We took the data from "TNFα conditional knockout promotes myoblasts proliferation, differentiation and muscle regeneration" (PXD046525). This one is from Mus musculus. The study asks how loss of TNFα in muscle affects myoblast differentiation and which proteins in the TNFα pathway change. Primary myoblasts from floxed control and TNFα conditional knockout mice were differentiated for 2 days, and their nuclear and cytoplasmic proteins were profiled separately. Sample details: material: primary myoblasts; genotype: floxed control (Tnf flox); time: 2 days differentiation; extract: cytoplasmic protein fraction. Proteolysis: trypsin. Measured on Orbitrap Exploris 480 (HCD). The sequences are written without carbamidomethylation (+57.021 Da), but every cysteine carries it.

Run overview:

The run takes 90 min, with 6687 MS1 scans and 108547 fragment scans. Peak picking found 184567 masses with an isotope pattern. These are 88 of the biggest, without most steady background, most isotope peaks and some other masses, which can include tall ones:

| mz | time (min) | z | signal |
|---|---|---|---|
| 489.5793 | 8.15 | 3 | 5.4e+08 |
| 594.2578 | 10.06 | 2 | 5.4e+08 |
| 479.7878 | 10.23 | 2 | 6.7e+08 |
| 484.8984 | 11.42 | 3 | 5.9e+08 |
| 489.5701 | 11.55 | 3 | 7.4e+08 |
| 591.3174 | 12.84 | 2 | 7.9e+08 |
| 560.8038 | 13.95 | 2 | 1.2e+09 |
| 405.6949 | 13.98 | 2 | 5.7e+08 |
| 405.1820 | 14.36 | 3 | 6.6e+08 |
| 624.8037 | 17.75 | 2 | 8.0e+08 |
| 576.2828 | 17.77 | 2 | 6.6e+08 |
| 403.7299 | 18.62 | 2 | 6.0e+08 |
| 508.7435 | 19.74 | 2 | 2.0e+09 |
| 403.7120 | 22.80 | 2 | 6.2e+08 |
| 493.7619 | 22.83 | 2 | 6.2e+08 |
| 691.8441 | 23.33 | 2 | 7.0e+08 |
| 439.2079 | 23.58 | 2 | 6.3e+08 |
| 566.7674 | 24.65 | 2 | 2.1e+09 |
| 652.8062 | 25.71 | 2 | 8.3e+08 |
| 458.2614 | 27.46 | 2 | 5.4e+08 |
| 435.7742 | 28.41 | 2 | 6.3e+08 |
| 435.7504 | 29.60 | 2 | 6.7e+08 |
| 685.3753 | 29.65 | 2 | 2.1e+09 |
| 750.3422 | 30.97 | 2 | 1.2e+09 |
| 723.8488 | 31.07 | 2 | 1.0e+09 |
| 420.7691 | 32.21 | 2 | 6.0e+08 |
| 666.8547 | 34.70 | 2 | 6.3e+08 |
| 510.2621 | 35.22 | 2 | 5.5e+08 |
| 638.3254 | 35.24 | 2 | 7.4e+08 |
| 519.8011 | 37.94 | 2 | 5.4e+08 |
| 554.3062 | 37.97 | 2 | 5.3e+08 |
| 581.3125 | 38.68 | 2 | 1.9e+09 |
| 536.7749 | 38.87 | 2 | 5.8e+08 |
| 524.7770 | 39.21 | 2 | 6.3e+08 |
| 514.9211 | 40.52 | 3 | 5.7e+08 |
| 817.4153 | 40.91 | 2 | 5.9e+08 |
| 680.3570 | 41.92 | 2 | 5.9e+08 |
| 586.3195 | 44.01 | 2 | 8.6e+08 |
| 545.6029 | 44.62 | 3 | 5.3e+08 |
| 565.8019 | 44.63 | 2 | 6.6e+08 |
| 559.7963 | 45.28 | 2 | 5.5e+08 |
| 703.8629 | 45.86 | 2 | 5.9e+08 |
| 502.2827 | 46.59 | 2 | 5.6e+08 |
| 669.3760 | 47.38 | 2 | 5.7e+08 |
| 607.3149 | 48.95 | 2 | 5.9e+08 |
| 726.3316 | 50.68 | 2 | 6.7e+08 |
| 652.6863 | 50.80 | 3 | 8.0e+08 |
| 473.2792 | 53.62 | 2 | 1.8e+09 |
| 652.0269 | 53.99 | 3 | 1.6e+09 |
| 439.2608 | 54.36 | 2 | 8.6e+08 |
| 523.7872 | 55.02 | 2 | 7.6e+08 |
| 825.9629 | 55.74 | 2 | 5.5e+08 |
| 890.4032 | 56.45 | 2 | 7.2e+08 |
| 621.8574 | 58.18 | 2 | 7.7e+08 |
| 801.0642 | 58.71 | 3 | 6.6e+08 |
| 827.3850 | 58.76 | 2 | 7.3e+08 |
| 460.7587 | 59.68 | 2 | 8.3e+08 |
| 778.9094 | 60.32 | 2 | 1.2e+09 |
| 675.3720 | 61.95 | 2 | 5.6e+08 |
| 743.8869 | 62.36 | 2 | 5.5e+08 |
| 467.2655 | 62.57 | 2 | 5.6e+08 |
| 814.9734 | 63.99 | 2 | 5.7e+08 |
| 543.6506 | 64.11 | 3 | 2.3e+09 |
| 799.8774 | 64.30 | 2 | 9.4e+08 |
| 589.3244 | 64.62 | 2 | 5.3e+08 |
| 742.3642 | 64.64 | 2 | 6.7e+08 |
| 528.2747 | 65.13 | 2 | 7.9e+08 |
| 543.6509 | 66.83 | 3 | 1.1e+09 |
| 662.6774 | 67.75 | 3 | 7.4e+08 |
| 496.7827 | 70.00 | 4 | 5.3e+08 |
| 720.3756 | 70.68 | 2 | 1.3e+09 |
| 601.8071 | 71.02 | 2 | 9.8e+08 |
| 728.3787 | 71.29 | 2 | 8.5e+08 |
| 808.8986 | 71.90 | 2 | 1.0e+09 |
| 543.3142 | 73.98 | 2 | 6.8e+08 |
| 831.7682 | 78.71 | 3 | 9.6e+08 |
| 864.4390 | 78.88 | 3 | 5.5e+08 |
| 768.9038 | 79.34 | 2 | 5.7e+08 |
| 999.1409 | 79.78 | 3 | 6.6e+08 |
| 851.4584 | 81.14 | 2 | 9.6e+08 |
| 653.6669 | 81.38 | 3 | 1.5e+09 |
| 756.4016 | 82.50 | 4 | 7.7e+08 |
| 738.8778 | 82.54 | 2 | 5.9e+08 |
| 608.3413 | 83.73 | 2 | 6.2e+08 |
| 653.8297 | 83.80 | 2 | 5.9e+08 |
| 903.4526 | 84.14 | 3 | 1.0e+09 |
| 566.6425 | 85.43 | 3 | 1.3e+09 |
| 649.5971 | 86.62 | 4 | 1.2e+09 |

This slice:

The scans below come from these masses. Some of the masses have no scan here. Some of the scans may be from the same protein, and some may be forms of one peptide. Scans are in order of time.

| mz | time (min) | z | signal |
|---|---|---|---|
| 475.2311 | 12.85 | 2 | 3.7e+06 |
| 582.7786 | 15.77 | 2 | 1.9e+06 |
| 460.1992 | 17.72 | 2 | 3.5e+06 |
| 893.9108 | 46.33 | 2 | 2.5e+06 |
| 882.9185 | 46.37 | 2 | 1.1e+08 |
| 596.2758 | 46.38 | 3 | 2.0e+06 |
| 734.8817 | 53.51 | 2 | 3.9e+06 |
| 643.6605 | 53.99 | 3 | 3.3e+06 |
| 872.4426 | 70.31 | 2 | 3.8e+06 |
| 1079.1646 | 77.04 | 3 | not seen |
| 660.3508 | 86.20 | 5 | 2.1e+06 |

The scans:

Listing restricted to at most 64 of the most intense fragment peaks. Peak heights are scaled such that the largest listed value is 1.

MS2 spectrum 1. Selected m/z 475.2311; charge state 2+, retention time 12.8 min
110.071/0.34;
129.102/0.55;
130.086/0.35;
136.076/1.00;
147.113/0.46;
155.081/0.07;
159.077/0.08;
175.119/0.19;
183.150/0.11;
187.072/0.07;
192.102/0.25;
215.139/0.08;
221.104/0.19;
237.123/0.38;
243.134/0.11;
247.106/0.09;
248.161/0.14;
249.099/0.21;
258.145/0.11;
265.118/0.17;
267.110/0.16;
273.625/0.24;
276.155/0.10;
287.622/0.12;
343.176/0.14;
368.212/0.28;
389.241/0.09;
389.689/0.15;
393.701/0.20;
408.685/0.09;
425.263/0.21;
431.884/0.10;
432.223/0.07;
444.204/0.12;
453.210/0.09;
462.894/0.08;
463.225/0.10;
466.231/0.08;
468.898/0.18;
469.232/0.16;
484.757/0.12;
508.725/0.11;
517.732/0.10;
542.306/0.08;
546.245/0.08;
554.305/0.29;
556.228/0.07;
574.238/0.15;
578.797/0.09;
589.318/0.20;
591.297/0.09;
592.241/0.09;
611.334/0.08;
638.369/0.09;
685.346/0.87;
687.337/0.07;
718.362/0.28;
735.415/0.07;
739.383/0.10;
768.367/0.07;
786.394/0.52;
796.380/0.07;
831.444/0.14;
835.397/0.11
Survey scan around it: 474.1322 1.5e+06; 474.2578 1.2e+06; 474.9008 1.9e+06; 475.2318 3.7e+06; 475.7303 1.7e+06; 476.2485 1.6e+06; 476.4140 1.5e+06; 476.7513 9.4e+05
Likeliest peptide: YTMEHIR
ID confidence: 50%
Also possible: YTMEHLR (50%)
These differ only by I and L, which have the same mass.
Peak assignments (best match): [(175.119, "y1"), (425.263, "y3"), (554.305, "y4"), (685.346, "y5"), (343.176, "y5++"), (786.394, "y6"), (393.701, "y6++"), (265.118, "b2"), (247.106, "b2-H2O"), (237.123, "a2"), (466.231, "p-H2O++"), (110.071, "Imm-H"), (136.076, "Imm-Y")]

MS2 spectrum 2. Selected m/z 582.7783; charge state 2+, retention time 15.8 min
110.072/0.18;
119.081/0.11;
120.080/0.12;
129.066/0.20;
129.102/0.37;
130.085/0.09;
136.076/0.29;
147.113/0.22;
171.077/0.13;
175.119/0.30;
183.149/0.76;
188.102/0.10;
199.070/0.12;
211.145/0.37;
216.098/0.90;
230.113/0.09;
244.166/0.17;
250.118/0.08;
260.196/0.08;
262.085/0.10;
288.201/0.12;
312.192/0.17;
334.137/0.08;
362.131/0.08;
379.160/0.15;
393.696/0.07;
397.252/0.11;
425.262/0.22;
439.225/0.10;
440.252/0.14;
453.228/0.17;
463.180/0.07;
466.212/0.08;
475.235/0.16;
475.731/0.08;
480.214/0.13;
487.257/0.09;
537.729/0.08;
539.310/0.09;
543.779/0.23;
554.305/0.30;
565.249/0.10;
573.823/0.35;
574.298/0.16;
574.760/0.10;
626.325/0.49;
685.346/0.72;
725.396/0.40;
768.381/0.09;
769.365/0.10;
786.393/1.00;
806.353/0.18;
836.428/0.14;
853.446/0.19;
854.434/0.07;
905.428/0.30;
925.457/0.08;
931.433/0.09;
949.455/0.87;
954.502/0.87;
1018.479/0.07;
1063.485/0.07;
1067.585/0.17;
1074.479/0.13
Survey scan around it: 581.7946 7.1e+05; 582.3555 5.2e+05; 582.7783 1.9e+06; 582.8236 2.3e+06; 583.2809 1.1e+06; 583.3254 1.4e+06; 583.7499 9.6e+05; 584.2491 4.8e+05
Likeliest peptide: TNYTMEHIR
ID confidence: 50%
Also possible: TNYTMEHLR (50%)
These differ only by I and L, which have the same mass.
Peak assignments (best match): [(175.119, "y1"), (288.201, "y2"), (425.262, "y3"), (554.305, "y4"), (685.346, "y5"), (786.393, "y6"), (393.696, "y6++"), (949.455, "y7"), (475.235, "y7++"), (216.098, "b2"), (379.160, "b3"), (480.214, "b4"), (768.381, "y6-H2O"), (769.365, "y6-NH3"), (199.070, "b2-NH3"), (362.131, "b3-NH3"), (463.180, "b4-NH3"), (188.102, "a2"), (110.072, "Imm-H"), (136.076, "Imm-Y")]

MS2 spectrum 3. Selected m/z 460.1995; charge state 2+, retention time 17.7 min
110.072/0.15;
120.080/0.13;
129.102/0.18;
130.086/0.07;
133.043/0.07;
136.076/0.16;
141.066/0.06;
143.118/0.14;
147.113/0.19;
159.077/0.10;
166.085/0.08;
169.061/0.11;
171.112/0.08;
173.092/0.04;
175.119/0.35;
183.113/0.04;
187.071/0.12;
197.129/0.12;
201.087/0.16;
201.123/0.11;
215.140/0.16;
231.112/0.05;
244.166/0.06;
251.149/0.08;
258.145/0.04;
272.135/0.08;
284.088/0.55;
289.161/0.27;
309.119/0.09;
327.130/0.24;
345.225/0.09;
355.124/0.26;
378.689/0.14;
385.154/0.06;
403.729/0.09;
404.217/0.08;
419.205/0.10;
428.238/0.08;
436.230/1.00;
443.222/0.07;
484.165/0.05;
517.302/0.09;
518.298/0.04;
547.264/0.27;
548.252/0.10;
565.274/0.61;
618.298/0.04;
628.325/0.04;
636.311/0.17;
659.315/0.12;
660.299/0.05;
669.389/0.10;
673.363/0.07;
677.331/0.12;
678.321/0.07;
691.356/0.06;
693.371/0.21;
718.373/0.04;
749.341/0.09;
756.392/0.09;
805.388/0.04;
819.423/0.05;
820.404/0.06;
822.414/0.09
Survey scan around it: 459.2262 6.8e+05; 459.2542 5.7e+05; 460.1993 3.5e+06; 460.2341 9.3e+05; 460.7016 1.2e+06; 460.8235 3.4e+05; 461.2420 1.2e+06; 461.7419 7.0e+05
Likeliest peptide: [Gln->pyro-Glu]-QGDAEFNR
ID confidence: 99%
Peak assignments: [(175.119, "y1"), (289.161, "y2"), (436.230, "y3"), (565.274, "y4"), (636.311, "y5"), (169.061, "b2"), (284.088, "b3"), (355.124, "b4"), (484.165, "b5"), (272.135, "y2-NH3"), (419.205, "y3-NH3"), (547.264, "y4-H2O"), (548.252, "y4-NH3"), (618.298, "y5-H2O"), (141.066, "a2"), (327.130, "a4"), (159.077, "int(DA-CO)"), (173.092, "int(AE-CO)"), (187.071, "int(DA)"), (201.087, "int(AE)"), (120.080, "Imm-F")]

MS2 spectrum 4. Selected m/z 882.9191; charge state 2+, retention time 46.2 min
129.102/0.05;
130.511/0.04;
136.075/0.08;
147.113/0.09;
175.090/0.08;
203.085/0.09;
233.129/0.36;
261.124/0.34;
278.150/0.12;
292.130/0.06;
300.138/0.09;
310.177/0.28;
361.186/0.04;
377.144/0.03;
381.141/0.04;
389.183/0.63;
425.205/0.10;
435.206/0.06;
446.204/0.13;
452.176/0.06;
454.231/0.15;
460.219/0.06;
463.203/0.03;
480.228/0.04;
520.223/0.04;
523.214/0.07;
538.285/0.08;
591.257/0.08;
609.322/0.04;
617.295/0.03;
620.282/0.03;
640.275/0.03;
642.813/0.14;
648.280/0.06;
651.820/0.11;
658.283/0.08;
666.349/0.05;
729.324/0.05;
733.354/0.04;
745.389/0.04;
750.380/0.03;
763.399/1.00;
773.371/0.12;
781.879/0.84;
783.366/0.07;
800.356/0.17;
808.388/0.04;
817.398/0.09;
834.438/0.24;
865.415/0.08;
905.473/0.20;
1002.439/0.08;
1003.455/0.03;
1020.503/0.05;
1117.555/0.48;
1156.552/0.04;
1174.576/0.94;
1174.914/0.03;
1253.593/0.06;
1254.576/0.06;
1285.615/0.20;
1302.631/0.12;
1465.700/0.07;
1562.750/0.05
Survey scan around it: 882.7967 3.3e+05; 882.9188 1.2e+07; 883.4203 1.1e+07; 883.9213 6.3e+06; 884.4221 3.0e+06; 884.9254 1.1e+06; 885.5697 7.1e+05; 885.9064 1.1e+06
Likeliest peptide: MAPYQGPDAAPGALDYK
ID confidence: 99%
Peak assignments: [(147.113, "y1"), (310.177, "y2"), (425.205, "y3"), (538.285, "y4"), (609.322, "y5"), (666.349, "y6"), (763.399, "y7"), (834.438, "y8"), (905.473, "y9"), (1020.503, "y10"), (1117.555, "y11"), (1174.576, "y12"), (1302.631, "y13"), (651.820, "y13++"), (1465.700, "y14"), (733.354, "y14++"), (1562.750, "y15"), (781.879, "y15++"), (817.398, "y16++"), (203.085, "b2"), (300.138, "b3"), (463.203, "b4"), (591.257, "b5"), (648.280, "b6"), (1002.439, "b10"), (129.102, "y1-H2O"), (745.389, "y7-H2O"), (1285.615, "y13-NH3"), (642.813, "y13-H2O++"), (773.371, "y15-NH3++"), (808.388, "y16-H2O++"), (175.090, "a2"), (435.206, "a4"), (233.129, "int(PY-CO)"), (261.124, "int(PY)"), (292.130, "int(YQ)"), (389.183, "int(PYQ)"), (446.204, "int(PYQG)"), (454.231, "int(PGALD)"), (460.219, "int(APYQ)"), (617.295, "int(PGALDY)"), (658.283, "int(PYQGPD)"), (136.075, "Imm-Y")]

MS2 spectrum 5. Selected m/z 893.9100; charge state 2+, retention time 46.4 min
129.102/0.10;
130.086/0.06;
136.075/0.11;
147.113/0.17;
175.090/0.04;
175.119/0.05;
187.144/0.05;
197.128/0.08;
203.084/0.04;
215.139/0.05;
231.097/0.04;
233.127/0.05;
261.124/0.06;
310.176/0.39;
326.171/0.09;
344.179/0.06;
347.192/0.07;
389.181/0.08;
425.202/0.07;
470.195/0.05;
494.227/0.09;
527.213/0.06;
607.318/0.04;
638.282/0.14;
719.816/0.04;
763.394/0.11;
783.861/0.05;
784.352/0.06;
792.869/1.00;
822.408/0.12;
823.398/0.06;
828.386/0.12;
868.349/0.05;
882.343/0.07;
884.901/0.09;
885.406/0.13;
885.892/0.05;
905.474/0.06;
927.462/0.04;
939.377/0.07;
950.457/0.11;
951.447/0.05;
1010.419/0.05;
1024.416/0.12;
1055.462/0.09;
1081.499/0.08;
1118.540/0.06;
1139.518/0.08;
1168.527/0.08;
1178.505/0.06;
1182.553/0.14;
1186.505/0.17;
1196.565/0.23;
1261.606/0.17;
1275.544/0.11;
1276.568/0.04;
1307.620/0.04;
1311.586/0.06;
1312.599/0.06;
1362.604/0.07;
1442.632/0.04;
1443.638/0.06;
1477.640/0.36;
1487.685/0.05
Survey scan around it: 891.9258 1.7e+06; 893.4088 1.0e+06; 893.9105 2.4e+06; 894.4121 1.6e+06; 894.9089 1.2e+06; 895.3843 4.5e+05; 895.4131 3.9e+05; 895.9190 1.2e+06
Relative to scan 4, this peptide measures about 21.98 Da heavier. Recurring here: scan 4's b2, y1, y2, y3, y7 and y9. Shifted by that mass, divided by the ion's charge: scan 4's b10 to 1024.416, y12 to 1196.565, y14 to 1487.685, y15++ to 792.869, y16++ to 828.386.
Likeliest peptide: MAPYQGPDAAPGALDYK with a sodium ion in place of a proton (+21.982 Da) (unlocalised)
ID confidence: 90%
Peak assignments: [(147.113, "y1"), (310.176, "y2"), (425.202, "y3"), (763.394, "y7"), (905.474, "y9"), (1196.565, "y12"), (1487.685, "y14"), (792.869, "y15++"), (828.386, "y16++"), (203.084, "b2"), (882.343, "b8"), (1024.416, "b10"), (1178.505, "b12"), (1362.604, "b14"), (1477.640, "b15"), (129.102, "y1-H2O"), (130.086, "y1-NH3"), (783.861, "y15-H2O++"), (784.352, "y15-NH3++"), (175.090, "a2"), (884.901, "p-H2O++"), (233.127, "int(PY-CO)"), (261.124, "int(PY)"), (389.181, "int(PYQ)"), (136.075, "Imm-Y"), (885.406, "p-H2O++ isotope")]
Another precursor seems to contribute: LTEMETMQSQLM[Oxidation]AEK (2+), giving b2 215.139, b3 344.179, y3 347.192, y4 494.227, y8 950.457, y9 1081.499, y10 1182.553, y11 1311.586, y12 1442.632

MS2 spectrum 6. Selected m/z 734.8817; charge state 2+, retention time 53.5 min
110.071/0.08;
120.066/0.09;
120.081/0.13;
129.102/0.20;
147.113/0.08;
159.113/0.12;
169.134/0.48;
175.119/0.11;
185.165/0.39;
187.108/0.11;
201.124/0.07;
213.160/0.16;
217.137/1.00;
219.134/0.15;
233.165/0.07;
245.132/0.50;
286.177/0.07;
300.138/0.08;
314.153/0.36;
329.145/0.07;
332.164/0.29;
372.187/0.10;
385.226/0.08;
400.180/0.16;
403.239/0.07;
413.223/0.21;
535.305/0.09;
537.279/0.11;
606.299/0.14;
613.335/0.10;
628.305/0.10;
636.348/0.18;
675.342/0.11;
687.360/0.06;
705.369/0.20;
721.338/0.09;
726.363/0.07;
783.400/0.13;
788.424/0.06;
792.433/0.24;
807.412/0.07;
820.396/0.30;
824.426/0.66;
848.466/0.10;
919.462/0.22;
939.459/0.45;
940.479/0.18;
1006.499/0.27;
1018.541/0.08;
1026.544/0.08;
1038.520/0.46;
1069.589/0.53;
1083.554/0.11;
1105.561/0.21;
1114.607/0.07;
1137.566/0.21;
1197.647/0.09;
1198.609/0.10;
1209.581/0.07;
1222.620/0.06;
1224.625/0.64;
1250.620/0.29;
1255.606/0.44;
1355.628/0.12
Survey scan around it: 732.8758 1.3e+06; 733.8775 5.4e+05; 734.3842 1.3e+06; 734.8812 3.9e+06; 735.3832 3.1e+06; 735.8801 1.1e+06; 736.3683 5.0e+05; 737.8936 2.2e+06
Likeliest peptide: IMSVVDPNHSGLVT
ID confidence: 99%
Peak assignments: [(120.066, "y1"), (219.134, "y2"), (613.335, "y6"), (824.426, "y8"), (939.459, "y9"), (1038.520, "y10"), (1224.625, "y12"), (245.132, "b2"), (332.164, "b3"), (1250.620, "b12"), (675.342, "b13++"), (201.124, "y2-H2O"), (314.153, "b3-H2O"), (413.223, "b4-H2O"), (217.137, "a2"), (1222.620, "a12"), (726.363, "p-NH3++"), (159.113, "int(SV-CO)"), (185.165, "int(LV-CO)"), (187.108, "int(SV)"), (213.160, "int(LV)"), (286.177, "int(SVV)"), (606.299, "int(PNHSGL)"), (110.071, "Imm-H")]

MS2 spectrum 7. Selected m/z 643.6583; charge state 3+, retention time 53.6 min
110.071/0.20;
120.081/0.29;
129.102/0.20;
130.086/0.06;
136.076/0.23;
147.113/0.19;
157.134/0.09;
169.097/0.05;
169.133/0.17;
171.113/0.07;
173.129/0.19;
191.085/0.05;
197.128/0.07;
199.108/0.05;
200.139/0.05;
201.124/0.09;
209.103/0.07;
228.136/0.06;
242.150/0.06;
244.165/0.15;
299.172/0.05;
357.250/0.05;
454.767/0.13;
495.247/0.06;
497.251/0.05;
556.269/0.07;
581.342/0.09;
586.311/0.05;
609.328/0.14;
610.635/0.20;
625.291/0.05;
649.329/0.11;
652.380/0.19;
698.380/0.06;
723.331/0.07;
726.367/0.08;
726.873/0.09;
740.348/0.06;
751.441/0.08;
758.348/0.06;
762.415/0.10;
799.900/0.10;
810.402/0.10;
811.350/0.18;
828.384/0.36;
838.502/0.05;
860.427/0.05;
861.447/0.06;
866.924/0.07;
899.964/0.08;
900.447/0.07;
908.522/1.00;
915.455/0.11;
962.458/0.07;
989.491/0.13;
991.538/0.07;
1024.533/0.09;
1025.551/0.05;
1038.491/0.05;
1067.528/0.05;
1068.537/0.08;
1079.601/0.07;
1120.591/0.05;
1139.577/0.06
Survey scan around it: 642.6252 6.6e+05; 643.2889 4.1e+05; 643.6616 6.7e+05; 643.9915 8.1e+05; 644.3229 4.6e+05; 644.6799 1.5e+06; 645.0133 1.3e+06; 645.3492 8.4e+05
Likeliest peptide: VPTEETTFGESVASHLPK
ID confidence: 99%
Peak assignments: [(147.113, "y1"), (244.165, "y2"), (357.250, "y3"), (581.342, "y5"), (652.380, "y6"), (751.441, "y7"), (1024.533, "y10"), (586.311, "y11++"), (866.924, "y16++"), (915.455, "y17++"), (610.635, "y17+++"), (197.128, "b2"), (556.269, "b5"), (758.348, "b7"), (962.458, "b9"), (129.102, "y1-H2O"), (130.086, "y1-NH3"), (740.348, "b7-H2O"), (169.133, "a2"), (110.071, "Imm-H"), (120.081, "Imm-F")]

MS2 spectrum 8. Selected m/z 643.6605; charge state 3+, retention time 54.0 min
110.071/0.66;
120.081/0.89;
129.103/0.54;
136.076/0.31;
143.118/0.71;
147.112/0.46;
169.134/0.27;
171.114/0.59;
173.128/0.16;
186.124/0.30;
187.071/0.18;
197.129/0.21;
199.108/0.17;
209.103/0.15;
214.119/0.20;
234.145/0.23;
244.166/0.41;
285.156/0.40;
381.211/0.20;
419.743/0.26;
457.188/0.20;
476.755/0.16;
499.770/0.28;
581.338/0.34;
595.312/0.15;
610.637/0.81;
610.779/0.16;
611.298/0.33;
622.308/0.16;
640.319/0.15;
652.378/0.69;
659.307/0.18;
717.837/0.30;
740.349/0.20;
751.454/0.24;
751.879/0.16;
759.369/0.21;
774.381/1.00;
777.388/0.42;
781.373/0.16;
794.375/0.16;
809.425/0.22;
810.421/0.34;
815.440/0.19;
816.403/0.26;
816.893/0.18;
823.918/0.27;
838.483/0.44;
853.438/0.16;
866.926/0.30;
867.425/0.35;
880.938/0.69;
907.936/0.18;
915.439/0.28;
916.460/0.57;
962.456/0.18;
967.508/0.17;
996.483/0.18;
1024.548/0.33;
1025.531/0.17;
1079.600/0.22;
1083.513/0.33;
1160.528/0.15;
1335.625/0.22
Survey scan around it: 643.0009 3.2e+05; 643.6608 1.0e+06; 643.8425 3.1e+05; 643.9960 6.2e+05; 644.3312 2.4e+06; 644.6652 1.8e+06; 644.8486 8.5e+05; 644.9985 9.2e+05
Same precursor as scan 7 and at about the same time. The peaks in common include scan 7's y2, y5, y6, y7, y10, y16++, y17++ and y17+++.
Likeliest peptide: VPTEETTFGESVASHLPK
ID confidence: 99%
Peak assignments: [(147.112, "y1"), (244.166, "y2"), (581.338, "y5"), (652.378, "y6"), (751.454, "y7"), (838.483, "y8"), (419.743, "y8++"), (967.508, "y9"), (1024.548, "y10"), (751.879, "y14++"), (816.403, "y15++"), (866.926, "y16++"), (915.439, "y17++"), (610.637, "y17+++"), (197.129, "b2"), (962.456, "b9"), (129.103, "y1-H2O"), (740.349, "b7-H2O"), (1160.528, "b11-H2O"), (169.134, "a2"), (110.071, "Imm-H"), (120.081, "Imm-F"), (867.425, "y16++ isotope")]

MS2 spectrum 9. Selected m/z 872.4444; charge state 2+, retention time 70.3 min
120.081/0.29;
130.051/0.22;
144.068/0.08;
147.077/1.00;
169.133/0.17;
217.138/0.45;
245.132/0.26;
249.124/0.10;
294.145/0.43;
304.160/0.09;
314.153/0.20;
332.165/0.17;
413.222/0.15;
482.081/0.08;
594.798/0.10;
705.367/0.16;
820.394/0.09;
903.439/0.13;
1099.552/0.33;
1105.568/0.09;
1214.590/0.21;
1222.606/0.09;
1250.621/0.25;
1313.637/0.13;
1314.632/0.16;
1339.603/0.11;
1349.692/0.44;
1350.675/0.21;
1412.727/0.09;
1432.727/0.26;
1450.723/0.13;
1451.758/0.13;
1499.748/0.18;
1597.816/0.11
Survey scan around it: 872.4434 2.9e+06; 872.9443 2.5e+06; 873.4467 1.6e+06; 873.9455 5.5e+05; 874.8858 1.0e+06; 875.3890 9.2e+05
Against scan 6, the neutral mass is about 275.13 Da heavier. The peaks in common include that scan's b2, b3 and b12. Shifted by that mass: scan 6's y8 to 1099.552 (y10 here), y9 to 1214.590 (y11 here), y10 to 1313.637 (y12 here), y12 to 1499.748 (y14 here).
Likeliest peptide: IMSVVDPNHSGLVTFQ
ID confidence: 99%
Peak assignments: [(147.077, "y1"), (294.145, "y2"), (1099.552, "y10"), (1214.590, "y11"), (1313.637, "y12"), (1412.727, "y13"), (1499.748, "y14"), (245.132, "b2"), (332.165, "b3"), (1250.621, "b12"), (1349.692, "b13"), (1450.723, "b14"), (1597.816, "b15"), (130.051, "y1-NH3"), (314.153, "b3-H2O"), (413.222, "b4-H2O"), (1432.727, "b14-H2O"), (217.138, "a2"), (249.124, "int(TF)"), (120.081, "Imm-F"), (1314.632, "y12 isotope")]

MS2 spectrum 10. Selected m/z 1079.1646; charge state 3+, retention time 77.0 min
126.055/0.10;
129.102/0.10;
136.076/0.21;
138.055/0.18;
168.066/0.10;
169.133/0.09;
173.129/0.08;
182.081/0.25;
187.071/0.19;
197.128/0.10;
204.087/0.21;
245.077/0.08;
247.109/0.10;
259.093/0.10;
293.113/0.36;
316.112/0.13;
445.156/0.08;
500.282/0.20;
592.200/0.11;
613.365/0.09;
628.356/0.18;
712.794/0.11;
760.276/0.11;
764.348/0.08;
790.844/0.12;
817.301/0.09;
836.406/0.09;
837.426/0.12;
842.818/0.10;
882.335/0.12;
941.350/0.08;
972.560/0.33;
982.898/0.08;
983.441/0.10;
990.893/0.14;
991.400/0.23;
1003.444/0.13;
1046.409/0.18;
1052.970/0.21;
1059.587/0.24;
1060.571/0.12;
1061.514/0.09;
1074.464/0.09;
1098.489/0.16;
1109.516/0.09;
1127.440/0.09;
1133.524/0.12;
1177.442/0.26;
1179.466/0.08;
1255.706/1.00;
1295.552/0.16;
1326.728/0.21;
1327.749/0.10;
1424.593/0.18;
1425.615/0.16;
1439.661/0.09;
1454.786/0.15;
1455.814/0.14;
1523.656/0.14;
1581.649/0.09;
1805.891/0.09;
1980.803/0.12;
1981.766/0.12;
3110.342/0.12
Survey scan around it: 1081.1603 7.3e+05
Likeliest peptide: RCCDPEDLMSSDDTVQAPVSPYVLPEVR
ID confidence: 90%
Peak assignments: [(500.282, "y4"), (613.365, "y5"), (972.560, "y8"), (1059.587, "y9"), (1255.706, "y11"), (628.356, "y11++"), (1326.728, "y12"), (1454.786, "y13"), (592.200, "b4"), (1046.409, "b8"), (1177.442, "b9"), (1980.803, "b17"), (990.893, "b17++"), (882.335, "b15-H2O++"), (136.076, "Imm-Y"), (991.400, "b17++ isotope")]

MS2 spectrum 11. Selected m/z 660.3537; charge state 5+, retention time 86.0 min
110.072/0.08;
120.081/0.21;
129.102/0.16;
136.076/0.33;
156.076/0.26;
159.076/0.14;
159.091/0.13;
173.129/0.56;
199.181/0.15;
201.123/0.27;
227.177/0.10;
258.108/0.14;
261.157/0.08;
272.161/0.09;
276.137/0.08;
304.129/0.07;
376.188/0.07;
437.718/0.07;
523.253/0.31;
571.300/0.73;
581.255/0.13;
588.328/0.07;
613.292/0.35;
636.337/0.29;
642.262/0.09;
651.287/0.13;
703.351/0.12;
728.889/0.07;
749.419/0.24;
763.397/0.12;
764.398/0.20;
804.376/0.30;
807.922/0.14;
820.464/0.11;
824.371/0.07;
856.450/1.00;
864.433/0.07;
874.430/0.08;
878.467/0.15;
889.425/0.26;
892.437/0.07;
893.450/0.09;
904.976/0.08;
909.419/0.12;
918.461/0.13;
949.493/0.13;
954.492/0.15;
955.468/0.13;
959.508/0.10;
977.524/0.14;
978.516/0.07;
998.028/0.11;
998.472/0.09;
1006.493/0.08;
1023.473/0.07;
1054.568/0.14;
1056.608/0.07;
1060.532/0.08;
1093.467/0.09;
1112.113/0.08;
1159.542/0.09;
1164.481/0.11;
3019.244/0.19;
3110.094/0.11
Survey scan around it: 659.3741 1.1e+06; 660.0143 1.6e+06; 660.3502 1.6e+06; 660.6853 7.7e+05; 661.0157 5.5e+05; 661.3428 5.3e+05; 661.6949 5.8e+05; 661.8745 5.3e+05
Likeliest peptide: SIVDYKPSLDLLEQQHQLIQEALIFDNK
ID confidence: 90%
Peak assignments: [(261.157, "y2"), (376.188, "y3"), (523.253, "y4"), (636.337, "y5"), (749.419, "y6"), (820.464, "y7"), (949.493, "y8"), (977.524, "y16++"), (201.123, "b2"), (998.028, "b17++"), (1054.568, "b18++"), (129.102, "y1-H2O"), (1060.532, "y9-NH3"), (728.889, "b13-NH3++"), (856.450, "b15-H2O++"), (173.129, "a2"), (199.181, "int(LL-CO)"), (227.177, "int(LL)"), (258.108, "int(EQ)"), (110.072, "Imm-H"), (120.081, "Imm-F"), (136.076, "Imm-Y")]

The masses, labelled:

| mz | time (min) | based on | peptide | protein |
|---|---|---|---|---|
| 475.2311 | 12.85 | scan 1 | YTMEHIR (I or L uncertain) | Actn4 (or a close relative) |
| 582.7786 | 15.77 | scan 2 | TNYTMEHIR (I or L uncertain) | Actn4 (or a close relative) |
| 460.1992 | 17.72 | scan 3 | [Gln->pyro-Glu]-QGDAEFNR | Actn4 |
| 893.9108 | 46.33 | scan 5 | MAPYQGPDAAPGALDYK, carrying a sodium ion in place of a proton (+21.982 Da) at an undetermined site | Actn4 |
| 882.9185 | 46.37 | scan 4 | MAPYQGPDAAPGALDYK | Actn4 |
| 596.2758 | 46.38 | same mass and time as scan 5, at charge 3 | MAPYQGPDAAPGALDYK plus a sodium ion in place of a proton (+21.982 Da), site not determined | Actn4 |
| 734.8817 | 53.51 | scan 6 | IMSVVDPNHSGLVT | Actn4 |
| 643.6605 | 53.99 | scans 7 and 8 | VPTEETTFGESVASHLPK | C1qtnf6 |
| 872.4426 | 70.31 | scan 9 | IMSVVDPNHSGLVTFQ | Actn4 |
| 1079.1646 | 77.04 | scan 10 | RCCDPEDLMSSDDTVQAPVSPYVLPEVR | C1qtnf6 |
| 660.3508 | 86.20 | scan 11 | SIVDYKPSLDLLEQQHQLIQEALIFDNK | Actn4 |

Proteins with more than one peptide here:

- Scans 1, 2, 3, 4, 5, 6, 9 and 11: 7 peptides of Alpha-actinin-4 (Actn4, P57780). These scans cover residues 697-724, 726-734, 807-830 and 884-900 of its 912 residues. 2 of the peptides could also come from a close relative.
- Scans 7, 8 and 10: 2 peptides of Complement C1q tumor necrosis factor-related protein 6 (C1qtnf6, Q6IR41). These scans cover residues 25-42 and 46-73 of its 264 residues.